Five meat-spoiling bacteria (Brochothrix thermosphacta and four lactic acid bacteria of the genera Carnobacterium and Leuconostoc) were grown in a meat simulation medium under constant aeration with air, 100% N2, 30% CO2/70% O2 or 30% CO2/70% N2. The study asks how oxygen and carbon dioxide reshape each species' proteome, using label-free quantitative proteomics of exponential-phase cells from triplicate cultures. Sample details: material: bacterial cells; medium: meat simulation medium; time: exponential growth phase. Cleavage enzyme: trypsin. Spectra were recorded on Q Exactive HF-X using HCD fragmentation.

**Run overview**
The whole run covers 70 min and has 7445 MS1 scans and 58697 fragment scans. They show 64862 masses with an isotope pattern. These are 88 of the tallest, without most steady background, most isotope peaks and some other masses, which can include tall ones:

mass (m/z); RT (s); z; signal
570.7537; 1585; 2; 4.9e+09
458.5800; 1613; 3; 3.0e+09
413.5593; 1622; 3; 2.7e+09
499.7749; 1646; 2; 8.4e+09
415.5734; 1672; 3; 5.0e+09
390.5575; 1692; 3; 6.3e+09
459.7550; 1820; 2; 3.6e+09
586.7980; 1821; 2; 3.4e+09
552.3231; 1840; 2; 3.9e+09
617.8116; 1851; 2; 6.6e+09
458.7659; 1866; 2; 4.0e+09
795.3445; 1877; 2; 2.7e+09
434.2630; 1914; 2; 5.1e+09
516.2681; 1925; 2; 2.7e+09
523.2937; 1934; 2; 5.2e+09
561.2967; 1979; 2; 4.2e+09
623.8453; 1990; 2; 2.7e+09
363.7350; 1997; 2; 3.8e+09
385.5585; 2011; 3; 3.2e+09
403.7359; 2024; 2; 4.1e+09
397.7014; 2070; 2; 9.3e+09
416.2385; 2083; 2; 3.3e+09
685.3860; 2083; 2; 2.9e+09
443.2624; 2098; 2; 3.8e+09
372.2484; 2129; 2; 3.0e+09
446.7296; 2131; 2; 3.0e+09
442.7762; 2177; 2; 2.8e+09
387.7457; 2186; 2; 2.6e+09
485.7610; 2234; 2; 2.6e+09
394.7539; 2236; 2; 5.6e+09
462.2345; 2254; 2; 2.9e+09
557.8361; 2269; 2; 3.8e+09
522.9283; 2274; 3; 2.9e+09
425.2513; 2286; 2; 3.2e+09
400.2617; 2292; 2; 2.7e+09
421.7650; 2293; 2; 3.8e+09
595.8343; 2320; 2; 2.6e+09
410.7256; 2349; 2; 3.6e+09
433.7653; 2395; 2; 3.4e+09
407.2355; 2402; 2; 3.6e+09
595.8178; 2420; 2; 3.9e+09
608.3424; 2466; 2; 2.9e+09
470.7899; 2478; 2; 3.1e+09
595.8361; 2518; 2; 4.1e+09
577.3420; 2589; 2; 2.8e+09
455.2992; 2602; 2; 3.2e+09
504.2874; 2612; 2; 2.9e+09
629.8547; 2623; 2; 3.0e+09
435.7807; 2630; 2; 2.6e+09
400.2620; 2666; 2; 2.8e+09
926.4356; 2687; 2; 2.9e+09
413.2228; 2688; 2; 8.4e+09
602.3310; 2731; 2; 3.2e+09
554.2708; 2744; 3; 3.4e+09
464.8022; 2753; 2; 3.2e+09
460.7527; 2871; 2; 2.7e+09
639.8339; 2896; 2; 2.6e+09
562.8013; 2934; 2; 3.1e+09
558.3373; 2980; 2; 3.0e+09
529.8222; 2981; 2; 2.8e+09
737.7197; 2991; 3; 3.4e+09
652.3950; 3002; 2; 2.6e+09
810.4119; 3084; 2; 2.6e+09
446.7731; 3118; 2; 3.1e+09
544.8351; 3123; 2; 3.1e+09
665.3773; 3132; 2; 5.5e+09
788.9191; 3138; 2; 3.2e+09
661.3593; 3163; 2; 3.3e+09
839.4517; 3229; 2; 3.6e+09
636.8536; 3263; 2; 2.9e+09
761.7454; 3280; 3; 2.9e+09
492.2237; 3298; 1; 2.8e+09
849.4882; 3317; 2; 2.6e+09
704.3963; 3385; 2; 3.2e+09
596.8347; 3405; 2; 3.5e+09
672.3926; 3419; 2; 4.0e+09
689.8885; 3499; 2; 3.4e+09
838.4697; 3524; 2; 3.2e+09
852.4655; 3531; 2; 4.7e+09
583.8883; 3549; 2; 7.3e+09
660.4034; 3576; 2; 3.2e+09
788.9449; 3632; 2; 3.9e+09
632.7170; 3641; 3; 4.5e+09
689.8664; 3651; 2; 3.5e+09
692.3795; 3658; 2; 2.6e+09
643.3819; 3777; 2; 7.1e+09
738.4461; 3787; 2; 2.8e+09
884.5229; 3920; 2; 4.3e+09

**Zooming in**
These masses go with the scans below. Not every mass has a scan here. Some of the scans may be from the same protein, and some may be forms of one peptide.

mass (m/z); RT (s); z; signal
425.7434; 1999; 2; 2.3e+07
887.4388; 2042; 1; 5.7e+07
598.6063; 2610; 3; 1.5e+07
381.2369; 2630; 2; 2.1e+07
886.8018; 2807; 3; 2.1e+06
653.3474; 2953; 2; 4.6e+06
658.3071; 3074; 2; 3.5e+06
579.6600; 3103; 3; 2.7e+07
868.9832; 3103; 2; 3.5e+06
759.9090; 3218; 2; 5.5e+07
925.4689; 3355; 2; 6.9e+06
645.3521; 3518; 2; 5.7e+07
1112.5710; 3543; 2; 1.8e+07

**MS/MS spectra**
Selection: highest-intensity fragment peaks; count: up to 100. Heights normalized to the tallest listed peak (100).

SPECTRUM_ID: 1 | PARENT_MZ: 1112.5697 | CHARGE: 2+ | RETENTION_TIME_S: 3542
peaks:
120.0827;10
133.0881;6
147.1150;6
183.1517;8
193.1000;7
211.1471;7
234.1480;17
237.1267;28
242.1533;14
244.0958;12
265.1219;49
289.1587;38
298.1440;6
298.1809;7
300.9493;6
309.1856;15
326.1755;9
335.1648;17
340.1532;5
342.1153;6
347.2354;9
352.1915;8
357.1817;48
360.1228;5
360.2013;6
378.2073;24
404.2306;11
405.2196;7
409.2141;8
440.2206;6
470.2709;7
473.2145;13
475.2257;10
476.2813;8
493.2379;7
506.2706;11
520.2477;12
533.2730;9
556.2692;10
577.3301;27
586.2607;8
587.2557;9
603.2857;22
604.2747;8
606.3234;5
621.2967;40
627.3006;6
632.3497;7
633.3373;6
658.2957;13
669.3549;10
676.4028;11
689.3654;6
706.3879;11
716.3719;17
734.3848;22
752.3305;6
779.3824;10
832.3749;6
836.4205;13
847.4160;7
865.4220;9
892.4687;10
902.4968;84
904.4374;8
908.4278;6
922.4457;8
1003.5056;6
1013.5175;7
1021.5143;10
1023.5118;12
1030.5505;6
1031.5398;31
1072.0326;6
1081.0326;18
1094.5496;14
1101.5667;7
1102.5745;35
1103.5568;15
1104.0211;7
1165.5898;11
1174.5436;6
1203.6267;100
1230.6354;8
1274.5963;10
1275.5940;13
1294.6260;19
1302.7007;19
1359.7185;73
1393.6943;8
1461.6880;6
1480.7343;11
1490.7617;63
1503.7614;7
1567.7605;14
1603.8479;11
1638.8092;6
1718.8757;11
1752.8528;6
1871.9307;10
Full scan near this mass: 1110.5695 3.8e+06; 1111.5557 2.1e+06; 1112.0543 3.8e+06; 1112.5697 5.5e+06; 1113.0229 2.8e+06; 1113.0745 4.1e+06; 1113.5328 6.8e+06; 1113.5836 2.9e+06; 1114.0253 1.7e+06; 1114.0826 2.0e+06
Top candidate: TYLQDIMGVTAEPEVTEISK - firm, 99%
Protein: Coproporphyrinogen III oxidase (hemG, A0A1D2L3L6)
Annotation: 1203.6267 (y11); 902.4968 (y8); 1359.7185 (y13); 1490.7617 (y14); 265.1219 (b2); 357.1817 (int. LQD); 621.2967 (b5); 1102.5745 (y10); 1031.5398 (y9); 237.1267 (a2); 577.3301 (y5); 378.2073 (b3); 734.3848 (b6); 603.2857 (b5-H2O); 1302.7007 (y12); 716.3719 (b6-H2O); 234.1480 (y2); 1103.5568 (p-H2O(2+)); 242.1533 (int. LQ); 520.2477 (int. YLQD); 244.0958 (int. QD); 1603.8479 (y15); 506.2706 (b4); 1718.8757 (y16); 706.3879 (a6); 676.4028 (y6); 1021.5143 (b9); 556.2692 (int. PEVTE); 669.3549 (int. PEVTEI); 347.2354 (y3); 326.1755 (int. PEV); 865.4220 (b7); 922.4457 (b8); 476.2813 (y4); 604.2747 (b5-NH3); 904.4374 (b8-H2O); 405.2196 (int. YLQ); 470.2709 (int. LQDI); 847.4160 (b7-H2O); 1003.5056 (b9-H2O); 147.1150 (y1); 298.1440 (int. AEP)
Probably co-isolated: M(ox)PDLNASSVEAAMLM(ox)VEGTAR [z=2] - 404.2306 (y4); 473.2145 (b4); 533.2730 (y5); 587.2557 (b5); 632.3497 (y6); 658.2957 (b6); 779.3824 (y7); 892.4687 (y8); 1023.5118 (y9); 1094.5496 (y10); 1165.5898 (y11); 1294.6260 (y12); 1393.6943 (y13); 1480.7343 (y14); 1567.7605 (y15); 1638.8092 (y16); 1752.8528 (y17)

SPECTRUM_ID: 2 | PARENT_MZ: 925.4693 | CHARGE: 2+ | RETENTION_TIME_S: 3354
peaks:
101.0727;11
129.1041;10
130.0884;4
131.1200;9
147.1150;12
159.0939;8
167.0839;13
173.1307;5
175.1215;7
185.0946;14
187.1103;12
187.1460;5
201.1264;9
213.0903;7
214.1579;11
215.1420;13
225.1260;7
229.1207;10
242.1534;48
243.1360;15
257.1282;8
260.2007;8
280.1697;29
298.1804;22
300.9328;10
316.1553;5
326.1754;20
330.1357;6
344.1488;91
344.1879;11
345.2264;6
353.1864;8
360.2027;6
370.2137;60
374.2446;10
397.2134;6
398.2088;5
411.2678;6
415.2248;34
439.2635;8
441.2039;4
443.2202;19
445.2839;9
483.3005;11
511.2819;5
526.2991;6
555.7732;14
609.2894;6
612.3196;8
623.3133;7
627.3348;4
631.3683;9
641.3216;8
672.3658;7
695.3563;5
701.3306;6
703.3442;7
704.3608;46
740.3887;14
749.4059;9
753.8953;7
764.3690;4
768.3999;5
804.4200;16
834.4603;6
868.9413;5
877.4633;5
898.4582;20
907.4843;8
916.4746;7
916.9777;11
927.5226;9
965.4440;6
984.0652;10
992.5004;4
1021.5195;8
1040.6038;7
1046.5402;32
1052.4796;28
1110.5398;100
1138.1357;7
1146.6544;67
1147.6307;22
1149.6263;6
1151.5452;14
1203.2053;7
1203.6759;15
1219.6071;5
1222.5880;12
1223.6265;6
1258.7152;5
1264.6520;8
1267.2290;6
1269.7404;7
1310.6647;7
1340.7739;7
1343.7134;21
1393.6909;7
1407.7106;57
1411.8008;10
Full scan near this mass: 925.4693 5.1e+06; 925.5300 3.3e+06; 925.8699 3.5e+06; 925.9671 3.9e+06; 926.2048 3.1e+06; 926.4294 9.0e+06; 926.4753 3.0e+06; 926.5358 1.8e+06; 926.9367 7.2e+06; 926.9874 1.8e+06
Top candidate: IDDVPSLPDGTGFLM(ox)TR - firm, 99%
Protein: Coproporphyrinogen III oxidase (hemG, A0A1D2L3L6)
Annotation: 1110.5398 (b11); 344.1488 (b3); 1407.7106 (y13); 704.3608 (y13(2+)); 415.2248 (a4); 1046.5402 (y10-CH4SO); 280.1697 (int. PSL-H2O); 298.1804 (int. PSL); 1343.7134 (y13-CH4SO); 326.1754 (int. LPD); 898.4582 (y8); 443.2202 (b4); 555.7732 (y10(2+)); 740.3887 (b7); 229.1207 (b2); 201.1264 (a2); 612.3196 (y11(2+)); 175.1215 (y1); 672.3658 (y13-CH4SO(2+)); 1310.6647 (y12); 753.8953 (y14(2+)); 330.1357 (int. DDV); 834.4603 (y8-CH4SO); 1223.6265 (y11); 609.2894 (b6-H2O); 316.1553 (a3); 695.3563 (y13-H2O(2+))
Probably co-isolated: SLDEGQAVSFDVEDGQR [z=2] - 360.2027 (y3); 703.3442 (y6); 965.4440 (y8); 1052.4796 (y9); 1151.5452 (y10); 1222.5880 (y11)

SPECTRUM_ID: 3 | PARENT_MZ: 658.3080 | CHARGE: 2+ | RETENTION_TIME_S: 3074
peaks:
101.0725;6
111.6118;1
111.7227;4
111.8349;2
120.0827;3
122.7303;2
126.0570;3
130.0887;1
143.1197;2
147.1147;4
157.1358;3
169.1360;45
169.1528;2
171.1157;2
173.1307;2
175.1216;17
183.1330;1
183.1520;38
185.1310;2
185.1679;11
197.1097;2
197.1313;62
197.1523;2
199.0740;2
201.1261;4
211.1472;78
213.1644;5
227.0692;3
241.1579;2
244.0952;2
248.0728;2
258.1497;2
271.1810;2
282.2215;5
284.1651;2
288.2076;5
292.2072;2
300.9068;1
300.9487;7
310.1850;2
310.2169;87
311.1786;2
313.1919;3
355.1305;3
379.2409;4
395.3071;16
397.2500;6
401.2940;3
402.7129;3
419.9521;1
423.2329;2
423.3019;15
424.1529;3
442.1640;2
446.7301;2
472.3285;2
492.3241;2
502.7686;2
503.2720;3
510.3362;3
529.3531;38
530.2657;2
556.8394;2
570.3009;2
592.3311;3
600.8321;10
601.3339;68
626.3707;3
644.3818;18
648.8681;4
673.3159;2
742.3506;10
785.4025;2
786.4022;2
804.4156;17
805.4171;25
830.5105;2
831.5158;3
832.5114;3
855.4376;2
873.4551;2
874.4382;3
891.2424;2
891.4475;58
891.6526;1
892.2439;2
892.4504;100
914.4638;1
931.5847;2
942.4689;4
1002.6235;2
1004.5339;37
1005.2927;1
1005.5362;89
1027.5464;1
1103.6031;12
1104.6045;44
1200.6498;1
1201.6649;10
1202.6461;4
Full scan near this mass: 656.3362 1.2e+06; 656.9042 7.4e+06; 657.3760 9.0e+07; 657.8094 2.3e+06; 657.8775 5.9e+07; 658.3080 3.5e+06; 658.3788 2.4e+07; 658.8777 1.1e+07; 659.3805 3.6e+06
Top candidate: EDQSLGDFFEK at M+1 - fair, 75%
Protein: Coproporphyrinogen III oxidase (hemG, A0A1D2L3L6), if the peptide is right
Annotation: 742.3506 (y6); 101.0725 (imm(Q)); 147.1147 (y1); 942.4689 (y8); 355.1305 (b3-H2O); 120.0827 (imm(F)); 227.0692 (b2-H2O); 855.4376 (y7); 423.2329 (y3); 570.3009 (y4); 442.1640 (b4-H2O); 258.1497 (y2-H2O); 130.0887 (y1-NH3)

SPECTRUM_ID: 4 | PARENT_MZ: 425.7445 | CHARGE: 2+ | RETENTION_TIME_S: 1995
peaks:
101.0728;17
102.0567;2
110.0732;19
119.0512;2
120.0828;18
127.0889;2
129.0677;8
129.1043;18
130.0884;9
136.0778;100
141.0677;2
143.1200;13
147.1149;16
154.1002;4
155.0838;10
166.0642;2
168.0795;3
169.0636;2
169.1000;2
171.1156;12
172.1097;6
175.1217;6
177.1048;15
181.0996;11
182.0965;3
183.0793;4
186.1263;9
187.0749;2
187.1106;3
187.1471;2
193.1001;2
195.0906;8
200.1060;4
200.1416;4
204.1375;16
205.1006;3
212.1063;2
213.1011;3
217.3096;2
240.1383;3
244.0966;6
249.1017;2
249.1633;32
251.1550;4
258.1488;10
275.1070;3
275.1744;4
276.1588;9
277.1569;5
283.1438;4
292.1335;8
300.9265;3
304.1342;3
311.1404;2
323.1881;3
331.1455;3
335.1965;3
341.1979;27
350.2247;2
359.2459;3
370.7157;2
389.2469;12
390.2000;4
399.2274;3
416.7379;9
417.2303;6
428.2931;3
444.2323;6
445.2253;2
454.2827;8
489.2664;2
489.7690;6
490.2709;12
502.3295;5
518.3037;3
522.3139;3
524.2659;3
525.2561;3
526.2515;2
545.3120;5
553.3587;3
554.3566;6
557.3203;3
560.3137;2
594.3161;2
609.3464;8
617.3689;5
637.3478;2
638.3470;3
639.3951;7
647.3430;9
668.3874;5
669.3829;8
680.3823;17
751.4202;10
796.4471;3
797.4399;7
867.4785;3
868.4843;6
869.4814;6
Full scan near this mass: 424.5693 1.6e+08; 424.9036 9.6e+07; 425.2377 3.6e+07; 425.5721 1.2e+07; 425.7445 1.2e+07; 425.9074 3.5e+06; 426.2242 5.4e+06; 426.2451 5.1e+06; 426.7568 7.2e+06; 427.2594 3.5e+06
Top candidate: QGYIIEK - tentative, 60%
Protein: Coproporphyrinogen III oxidase (hemG, A0A1D2L3L6), if the peptide is right
Annotation: 136.0778 (imm(Y)); 101.0728 (a1); 147.1149 (y1); 389.2469 (y3); 258.1488 (y2-H2O); 276.1588 (y2); 416.7379 (p-H2O(2+)); 130.0884 (y1-NH3); 444.2323 (b4-H2O); 417.2303 (p-NH3(2+)); 502.3295 (y4); 168.0795 (b2-H2O); 331.1455 (b3-H2O); 169.0636 (b2-NH3)

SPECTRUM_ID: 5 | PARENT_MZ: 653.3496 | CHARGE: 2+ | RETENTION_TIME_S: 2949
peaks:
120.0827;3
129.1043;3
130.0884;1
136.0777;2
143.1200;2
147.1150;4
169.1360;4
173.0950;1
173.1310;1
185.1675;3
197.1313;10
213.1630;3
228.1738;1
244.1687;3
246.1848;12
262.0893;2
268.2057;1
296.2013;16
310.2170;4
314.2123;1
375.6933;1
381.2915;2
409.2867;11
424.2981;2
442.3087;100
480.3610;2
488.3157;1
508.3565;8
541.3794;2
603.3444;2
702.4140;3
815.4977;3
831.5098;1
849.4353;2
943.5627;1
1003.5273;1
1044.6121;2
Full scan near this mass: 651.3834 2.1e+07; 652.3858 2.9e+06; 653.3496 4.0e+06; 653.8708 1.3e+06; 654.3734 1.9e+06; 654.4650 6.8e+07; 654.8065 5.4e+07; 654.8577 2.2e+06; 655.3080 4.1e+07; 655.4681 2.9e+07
Top candidate: GGM(ox)TQLVDELVK - good, 90%
Protein: Coproporphyrinogen III oxidase (hemG, A0A1D2L3L6)
Annotation: 246.1848 (y2); 147.1150 (y1); 815.4977 (y7); 129.1043 (y1-H2O); 702.4140 (y6); 262.0893 (b3); 603.3444 (y5); 1044.6121 (y9); 130.0884 (y1-NH3); 228.1738 (y2-H2O); 943.5627 (y8); 488.3157 (y4)

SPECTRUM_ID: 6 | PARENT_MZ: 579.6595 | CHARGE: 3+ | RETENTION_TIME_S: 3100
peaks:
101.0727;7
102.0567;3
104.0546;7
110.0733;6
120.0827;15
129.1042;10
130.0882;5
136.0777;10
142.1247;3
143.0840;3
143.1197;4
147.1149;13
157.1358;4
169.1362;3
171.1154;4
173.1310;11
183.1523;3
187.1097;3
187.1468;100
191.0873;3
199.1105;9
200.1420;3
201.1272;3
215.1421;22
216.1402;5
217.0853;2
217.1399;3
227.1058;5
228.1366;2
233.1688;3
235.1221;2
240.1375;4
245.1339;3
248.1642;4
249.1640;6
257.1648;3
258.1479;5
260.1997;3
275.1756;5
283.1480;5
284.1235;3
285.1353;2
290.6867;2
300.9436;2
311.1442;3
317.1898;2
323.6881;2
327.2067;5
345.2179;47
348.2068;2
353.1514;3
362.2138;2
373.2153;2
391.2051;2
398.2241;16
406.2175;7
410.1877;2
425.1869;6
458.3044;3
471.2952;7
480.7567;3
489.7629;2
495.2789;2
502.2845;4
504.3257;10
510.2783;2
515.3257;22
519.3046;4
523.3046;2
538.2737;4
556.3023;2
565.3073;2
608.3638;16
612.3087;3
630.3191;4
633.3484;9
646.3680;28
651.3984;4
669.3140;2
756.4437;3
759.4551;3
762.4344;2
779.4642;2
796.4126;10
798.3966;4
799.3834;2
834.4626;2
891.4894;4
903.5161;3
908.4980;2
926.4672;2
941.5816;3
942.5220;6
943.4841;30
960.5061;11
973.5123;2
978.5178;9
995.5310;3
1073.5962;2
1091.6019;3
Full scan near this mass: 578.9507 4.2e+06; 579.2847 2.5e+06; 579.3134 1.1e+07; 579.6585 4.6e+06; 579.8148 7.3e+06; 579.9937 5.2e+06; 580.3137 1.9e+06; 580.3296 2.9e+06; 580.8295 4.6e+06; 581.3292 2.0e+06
Top candidate: IFHPIPEGSIMGIPTK - firm, 99%
Protein: Coproporphyrinogen III oxidase (hemG, A0A1D2L3L6)
Annotation: 345.2179 (y3); 646.3680 (y6); 515.3257 (y5); 398.2241 (b3); 608.3638 (b5); 120.0827 (imm(F)); 147.1149 (y1); 960.5061 (b9-H2O); 129.1042 (y1-H2O); 978.5178 (b9); 104.0546 (imm(M)); 249.1640 (y5-H2O(2+)); 110.0733 (imm(H)); 258.1479 (int. GSI); 130.0882 (y1-NH3); 327.2067 (y3-H2O); 248.1642 (y2); 891.4894 (b8); 240.1375 (int. GSI-H2O); 480.7567 (b9-H2O(2+)); 458.3044 (y4); 102.0567 (imm(E)); 1091.6019 (b10); 759.4551 (y7); 903.5161 (y9); 233.1688 (a2); 348.2068 (int. HPI); 495.2789 (b4); 323.6881 (y6(2+)); 834.4626 (b7); 1073.5962 (b10-H2O); 489.7629 (b9(2+)); 565.3073 (y11(2+)); 556.3023 (y11-H2O(2+))

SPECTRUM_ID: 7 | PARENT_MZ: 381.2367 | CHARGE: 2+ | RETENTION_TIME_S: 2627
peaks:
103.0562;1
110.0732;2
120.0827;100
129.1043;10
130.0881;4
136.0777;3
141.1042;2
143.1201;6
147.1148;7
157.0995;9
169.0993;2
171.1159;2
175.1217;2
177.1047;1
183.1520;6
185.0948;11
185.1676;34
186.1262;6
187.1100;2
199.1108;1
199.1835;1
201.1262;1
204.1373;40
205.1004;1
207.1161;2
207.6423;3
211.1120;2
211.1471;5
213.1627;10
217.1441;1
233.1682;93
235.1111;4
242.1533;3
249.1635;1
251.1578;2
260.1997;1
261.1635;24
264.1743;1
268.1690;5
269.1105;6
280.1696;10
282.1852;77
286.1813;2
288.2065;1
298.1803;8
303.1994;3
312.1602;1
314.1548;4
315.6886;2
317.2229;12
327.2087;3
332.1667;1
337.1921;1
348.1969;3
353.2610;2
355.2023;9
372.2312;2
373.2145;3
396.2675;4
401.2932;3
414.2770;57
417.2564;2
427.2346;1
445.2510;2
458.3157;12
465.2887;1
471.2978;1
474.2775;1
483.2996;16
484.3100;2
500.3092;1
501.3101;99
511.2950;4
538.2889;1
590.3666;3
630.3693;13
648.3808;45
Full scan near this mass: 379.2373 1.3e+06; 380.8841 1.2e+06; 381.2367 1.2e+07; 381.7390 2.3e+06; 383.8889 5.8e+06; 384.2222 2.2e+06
Top candidate: LFSPLGK - firm, 99%
Protein: Coproporphyrinogen III oxidase (hemG, A0A1D2L3L6)
Annotation: 120.0827 (imm(F)); 501.3101 (y5); 233.1682 (a2); 414.2770 (y4); 648.3808 (y6); 204.1373 (y2); 261.1635 (b2); 483.2996 (y5-H2O); 630.3693 (y6-H2O); 317.2229 (y3); 185.0948 (int. SP); 129.1043 (y1-H2O); 280.1696 (int. SPL-H2O); 355.2023 (int. SPLG); 157.0995 (int. SP-CO); 298.1803 (int. SPL); 147.1148 (y1); 143.1201 (int. LG-CO); 183.1520 (int. PL-CO); 186.1262 (y2-H2O); 268.1690 (int. PLG); 211.1471 (int. PL); 396.2675 (y4-H2O); 130.0881 (y1-NH3); 314.1548 (int. FSP-H2O); 235.1111 (int. FS); 242.1533 (y5-H2O(2+)); 207.6423 (y4(2+)); 348.1969 (b3); 417.2564 (a4); 207.1161 (int. FS-CO); 171.1159 (int. LG); 445.2510 (b4); 372.2312 (p-H2O(2+)); 251.1578 (y5(2+)); 315.6886 (y6-H2O(2+)); 187.1100 (y2-NH3); 332.1667 (int. FSP)

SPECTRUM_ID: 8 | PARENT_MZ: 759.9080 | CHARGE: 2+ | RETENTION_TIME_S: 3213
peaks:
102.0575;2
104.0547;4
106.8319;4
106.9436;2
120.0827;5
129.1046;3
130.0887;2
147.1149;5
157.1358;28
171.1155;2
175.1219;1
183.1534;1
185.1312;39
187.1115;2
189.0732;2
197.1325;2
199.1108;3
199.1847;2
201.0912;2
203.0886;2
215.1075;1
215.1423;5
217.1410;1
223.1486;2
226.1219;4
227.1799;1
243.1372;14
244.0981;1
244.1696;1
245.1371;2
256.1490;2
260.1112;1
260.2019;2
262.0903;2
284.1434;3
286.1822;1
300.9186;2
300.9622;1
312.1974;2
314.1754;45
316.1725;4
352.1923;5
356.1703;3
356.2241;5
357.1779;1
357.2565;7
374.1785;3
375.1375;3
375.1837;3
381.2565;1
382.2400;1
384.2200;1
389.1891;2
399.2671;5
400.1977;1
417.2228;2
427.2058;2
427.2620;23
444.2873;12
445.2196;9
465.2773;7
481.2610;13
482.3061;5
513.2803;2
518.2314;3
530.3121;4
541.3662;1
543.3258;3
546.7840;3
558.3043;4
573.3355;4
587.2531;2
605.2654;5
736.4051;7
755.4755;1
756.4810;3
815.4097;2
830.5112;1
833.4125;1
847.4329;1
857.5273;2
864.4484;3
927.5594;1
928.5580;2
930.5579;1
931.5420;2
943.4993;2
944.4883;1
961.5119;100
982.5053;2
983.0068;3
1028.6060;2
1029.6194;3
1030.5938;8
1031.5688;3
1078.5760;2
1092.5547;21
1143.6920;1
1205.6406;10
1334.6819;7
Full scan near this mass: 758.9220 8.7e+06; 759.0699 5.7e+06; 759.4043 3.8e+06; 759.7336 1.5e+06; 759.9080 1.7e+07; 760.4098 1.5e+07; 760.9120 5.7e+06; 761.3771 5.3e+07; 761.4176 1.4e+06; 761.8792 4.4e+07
Top candidate: ALELMPQYESPLK - firm, 99%
Protein: Coproporphyrinogen III oxidase (hemG, A0A1D2L3L6)
Annotation: 961.5119 (y8); 314.1754 (b3); 185.1312 (b2); 157.1358 (a2); 427.2620 (b4); 1092.5547 (y9); 243.1372 (int. LE); 481.2610 (y8(2+)); 444.2873 (y4); 1205.6406 (y10); 1334.6819 (y11); 357.2565 (y3); 736.4051 (y6); 399.2671 (a4); 605.2654 (int. PQYES); 215.1423 (int. LE-CO); 147.1149 (y1); 356.2241 (int. LEL); 558.3043 (b5); 104.0547 (imm(M)); 226.1219 (int. PQ); 573.3355 (y5); 530.3121 (a5); 129.1046 (y1-H2O); 374.1785 (int. ELM); 356.1703 (int. ELM-H2O); 518.2314 (int. PQYE); 864.4484 (y7); 546.7840 (y9(2+)); 943.4993 (y8-H2O); 260.2019 (y2); 102.0575 (imm(E)); 130.0887 (y1-NH3); 389.1891 (int. PQY); 245.1371 (int. LM); 847.4329 (y7-NH3); 217.1410 (int. LM-CO); 286.1822 (a3); 944.4883 (y8-NH3)
Probably co-isolated: MGADITATPDGLIIK [z=2] - 189.0732 (b2); 260.1112 (b3); 375.1375 (b4); 755.4755 (y7); 927.5594 (y9)

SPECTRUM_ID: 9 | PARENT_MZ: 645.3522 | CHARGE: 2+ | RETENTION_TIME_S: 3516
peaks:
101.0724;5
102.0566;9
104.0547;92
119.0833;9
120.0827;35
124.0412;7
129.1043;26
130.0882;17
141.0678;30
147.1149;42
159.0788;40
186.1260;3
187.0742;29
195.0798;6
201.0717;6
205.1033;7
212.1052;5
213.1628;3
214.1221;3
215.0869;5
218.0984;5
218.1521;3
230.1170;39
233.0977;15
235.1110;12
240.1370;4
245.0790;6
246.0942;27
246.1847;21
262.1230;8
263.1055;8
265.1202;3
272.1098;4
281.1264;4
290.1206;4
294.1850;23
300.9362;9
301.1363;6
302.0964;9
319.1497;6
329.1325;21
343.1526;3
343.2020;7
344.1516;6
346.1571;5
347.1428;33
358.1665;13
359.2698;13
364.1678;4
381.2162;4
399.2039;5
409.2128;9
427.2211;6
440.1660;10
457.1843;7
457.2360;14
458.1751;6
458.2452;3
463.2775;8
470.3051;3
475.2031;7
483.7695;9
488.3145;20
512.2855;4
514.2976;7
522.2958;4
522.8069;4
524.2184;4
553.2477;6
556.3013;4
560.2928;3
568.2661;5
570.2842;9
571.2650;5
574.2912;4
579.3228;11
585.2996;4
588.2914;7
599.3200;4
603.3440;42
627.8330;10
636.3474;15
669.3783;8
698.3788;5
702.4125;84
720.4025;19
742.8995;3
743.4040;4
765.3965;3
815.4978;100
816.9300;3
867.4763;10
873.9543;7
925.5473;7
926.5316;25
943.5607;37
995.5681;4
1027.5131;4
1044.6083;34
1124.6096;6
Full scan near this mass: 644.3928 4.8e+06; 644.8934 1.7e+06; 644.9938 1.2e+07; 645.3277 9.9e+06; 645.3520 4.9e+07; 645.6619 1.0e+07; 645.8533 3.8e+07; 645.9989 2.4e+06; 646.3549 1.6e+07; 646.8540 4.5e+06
Against scan 5, the neutral mass is about 15.99 Da lighter. Recurring here: that scan's y1, y2, y4, y5, y6, y7, y8 and y9. Moved by the same mass: scan 5's b3 to 246.0942.
Top candidate: GGMTQLVDELVK - firm, 99%
Protein: Coproporphyrinogen III oxidase (hemG, A0A1D2L3L6)
Annotation: 815.4978 (y7); 104.0547 (imm(M)); 702.4125 (y6); 147.1149 (y1); 603.3440 (y5); 230.1170 (int. TQ); 943.5607 (y8); 1044.6083 (y9); 347.1428 (b4); 246.0942 (b3); 129.1043 (y1-H2O); 926.5316 (y8-NH3); 246.1847 (y2); 329.1325 (b4-H2O); 488.3145 (y4); 130.0882 (y1-NH3); 636.3474 (p-H2O(2+)); 233.0977 (int. MT); 457.2360 (int. LVDE); 359.2698 (y3); 358.1665 (int. DEL); 579.3228 (y10-H2O(2+)); 570.2842 (b6-H2O); 102.0566 (imm(E)); 463.2775 (y8-H2O(2+)); 343.2020 (int. TQL); 475.2031 (b5); 514.2976 (y9-NH3(2+)); 925.5473 (y8-H2O); 205.1033 (int. MT-CO); 588.2914 (b6); 344.1516 (int. VDE); 245.0790 (int. DE); 458.1751 (b5-NH3); 319.1497 (a4); 212.1052 (int. TQ-H2O); 215.0869 (int. MT-H2O); 101.0724 (imm(Q)); 571.2650 (b6-NH3); 218.0984 (a3); 290.1206 (int. GMT); 522.8069 (y9(2+)); 272.1098 (int. GMT-H2O); 470.3051 (y4-H2O); 213.1628 (int. LV); 560.2928 (a6)

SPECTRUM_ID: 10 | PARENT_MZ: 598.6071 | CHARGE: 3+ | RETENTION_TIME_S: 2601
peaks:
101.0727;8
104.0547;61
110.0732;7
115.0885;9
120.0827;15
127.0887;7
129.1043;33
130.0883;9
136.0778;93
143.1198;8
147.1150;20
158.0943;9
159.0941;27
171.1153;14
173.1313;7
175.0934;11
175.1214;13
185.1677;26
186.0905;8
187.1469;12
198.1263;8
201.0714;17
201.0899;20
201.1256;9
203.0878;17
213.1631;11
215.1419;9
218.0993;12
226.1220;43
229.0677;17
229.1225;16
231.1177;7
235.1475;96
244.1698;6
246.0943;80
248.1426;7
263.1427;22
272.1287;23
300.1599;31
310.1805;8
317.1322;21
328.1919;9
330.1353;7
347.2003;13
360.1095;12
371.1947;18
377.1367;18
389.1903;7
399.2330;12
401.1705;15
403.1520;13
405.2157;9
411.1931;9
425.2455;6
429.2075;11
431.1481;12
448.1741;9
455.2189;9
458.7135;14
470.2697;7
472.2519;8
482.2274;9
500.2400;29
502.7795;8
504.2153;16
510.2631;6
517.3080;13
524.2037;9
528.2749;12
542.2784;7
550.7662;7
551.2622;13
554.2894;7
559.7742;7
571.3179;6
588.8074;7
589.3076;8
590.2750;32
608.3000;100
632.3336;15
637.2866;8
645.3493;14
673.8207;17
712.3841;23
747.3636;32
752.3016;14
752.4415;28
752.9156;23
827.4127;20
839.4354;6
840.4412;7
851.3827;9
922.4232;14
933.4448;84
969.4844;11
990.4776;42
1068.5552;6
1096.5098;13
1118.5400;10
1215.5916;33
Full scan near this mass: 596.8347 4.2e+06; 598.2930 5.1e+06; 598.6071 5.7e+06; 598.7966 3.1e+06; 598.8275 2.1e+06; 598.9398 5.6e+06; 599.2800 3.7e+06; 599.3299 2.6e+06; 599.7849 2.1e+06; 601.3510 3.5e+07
Top candidate: MNMAMPQYDIGHTER - firm, 99%
Protein: Coproporphyrinogen III oxidase (hemG, A0A1D2L3L6)
Annotation: 608.3000 (y10(2+)); 136.0778 (imm(Y)); 246.0943 (b2); 104.0547 (imm(M)); 990.4776 (y8); 1215.5916 (y10); 712.3841 (y6); 317.1322 (int. NMA); 827.4127 (y7); 377.1367 (b3); 673.8207 (y11(2+)); 229.0677 (b2-NH3); 504.2153 (int. PQYD); 175.1214 (y1); 551.2622 (y9-NH3(2+)); 360.1095 (b3-NH3); 431.1481 (b4-NH3); 218.0993 (a2); 1118.5400 (y9); 158.0943 (y1-NH3); 405.2157 (y3); 448.1741 (b4); 101.0727 (imm(Q)); 550.7662 (y9-H2O(2+)); 389.1903 (int. PQY); 110.0732 (imm(H)); 559.7742 (y9(2+)); 542.2784 (y4)
Probably co-isolated: VYWDDGIAEK [z=2] - 147.1150 (y1); 263.1427 (b2); 347.2003 (y3); 517.3080 (y5); 632.3336 (y6); 747.3636 (y7); 933.4448 (y8); 1096.5098 (y9)

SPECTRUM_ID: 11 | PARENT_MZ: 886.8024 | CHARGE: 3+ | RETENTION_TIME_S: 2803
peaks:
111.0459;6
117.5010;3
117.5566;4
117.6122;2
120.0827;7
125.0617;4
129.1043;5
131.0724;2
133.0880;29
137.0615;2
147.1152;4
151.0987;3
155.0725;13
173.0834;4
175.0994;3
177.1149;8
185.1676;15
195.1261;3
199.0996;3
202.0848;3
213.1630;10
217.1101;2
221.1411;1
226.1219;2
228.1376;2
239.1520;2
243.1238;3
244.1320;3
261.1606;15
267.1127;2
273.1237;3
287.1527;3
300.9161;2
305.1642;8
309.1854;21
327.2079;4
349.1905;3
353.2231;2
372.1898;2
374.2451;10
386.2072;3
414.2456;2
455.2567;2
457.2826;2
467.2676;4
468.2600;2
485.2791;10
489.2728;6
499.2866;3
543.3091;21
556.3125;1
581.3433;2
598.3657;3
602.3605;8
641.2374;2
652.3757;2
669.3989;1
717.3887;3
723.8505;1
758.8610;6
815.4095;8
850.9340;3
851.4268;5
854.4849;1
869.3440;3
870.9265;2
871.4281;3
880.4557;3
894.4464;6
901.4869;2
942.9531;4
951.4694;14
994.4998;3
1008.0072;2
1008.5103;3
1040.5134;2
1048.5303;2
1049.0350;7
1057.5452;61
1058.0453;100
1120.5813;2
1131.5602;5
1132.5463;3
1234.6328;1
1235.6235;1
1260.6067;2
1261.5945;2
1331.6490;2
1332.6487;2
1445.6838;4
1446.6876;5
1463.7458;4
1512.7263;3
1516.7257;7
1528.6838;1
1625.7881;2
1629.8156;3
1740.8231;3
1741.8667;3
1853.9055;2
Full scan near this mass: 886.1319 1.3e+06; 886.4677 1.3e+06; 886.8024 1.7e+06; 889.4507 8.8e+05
Top candidate: LNWAIIGTGTIANEM(ox)ATSFMKKDK at M+2 - tentative, 40% or LNWAIIGTGTIANEMATSFM(ox)KKDK at M+2 - tentative, 40%
Too few site-determining ions to place the modification firmly.
Protein: Gfo/Idh/MocA family oxidoreductase (KII88_05960, A0AB35FZX5, Leuconostoc gelidum), if the peptide is right
Annotation (best match): 815.4095 (y14(2+)); 120.0827 (imm(F)); 1516.7257 (y13); 758.8610 (y13(2+)); 894.4464 (y16(2+)); 129.1043 (y1-H2O); 1446.6876 (y12 M+1); 1445.6838 (y12); 147.1152 (y1); 244.1320 (y2-H2O); 1629.8156 (y14); 880.4557 (p-NH3(3+)); 1332.6487 (y11 M+1); 1331.6490 (y11); 228.1376 (b2)

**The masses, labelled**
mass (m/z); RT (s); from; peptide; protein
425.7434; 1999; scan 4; QGYIIEK (uncertain); hemG, if the peptide is right
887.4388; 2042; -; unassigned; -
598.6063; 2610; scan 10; MNMAMPQYDIGHTER; hemG
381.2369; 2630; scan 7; LFSPLGK; hemG
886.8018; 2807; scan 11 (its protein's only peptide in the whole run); LNWAIIGTGTIANEM(ox)ATSFMKKDK at M+2 (only a guess); Gfo/Idh/MocA family oxidoreductase (A0AB35FZX5), if the peptide is right (rests on one peptide)
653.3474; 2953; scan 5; GGM(ox)TQLVDELVK; hemG
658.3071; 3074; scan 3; EDQSLGDFFEK at M+1 (uncertain); hemG, if the peptide is right
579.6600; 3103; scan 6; IFHPIPEGSIMGIPTK; hemG
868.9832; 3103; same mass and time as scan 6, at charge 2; IFHPIPEGSIMGIPTK; hemG
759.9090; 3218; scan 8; ALELMPQYESPLK; hemG
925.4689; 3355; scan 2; IDDVPSLPDGTGFLM(ox)TR; hemG
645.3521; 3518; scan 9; GGMTQLVDELVK; hemG
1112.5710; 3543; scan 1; TYLQDIMGVTAEPEVTEISK; hemG

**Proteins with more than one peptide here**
- Scans 1, 2, 5, 6, 7, 8, 9 and 10: 7 peptides of Coproporphyrinogen III oxidase (hemG, A0A1D2L3L6). These scans cover residues 94-109, 118-124, 221-232, 279-291, 307-323 and 376-410 of its 451 residues. Scans 3 and 4 may belong here too.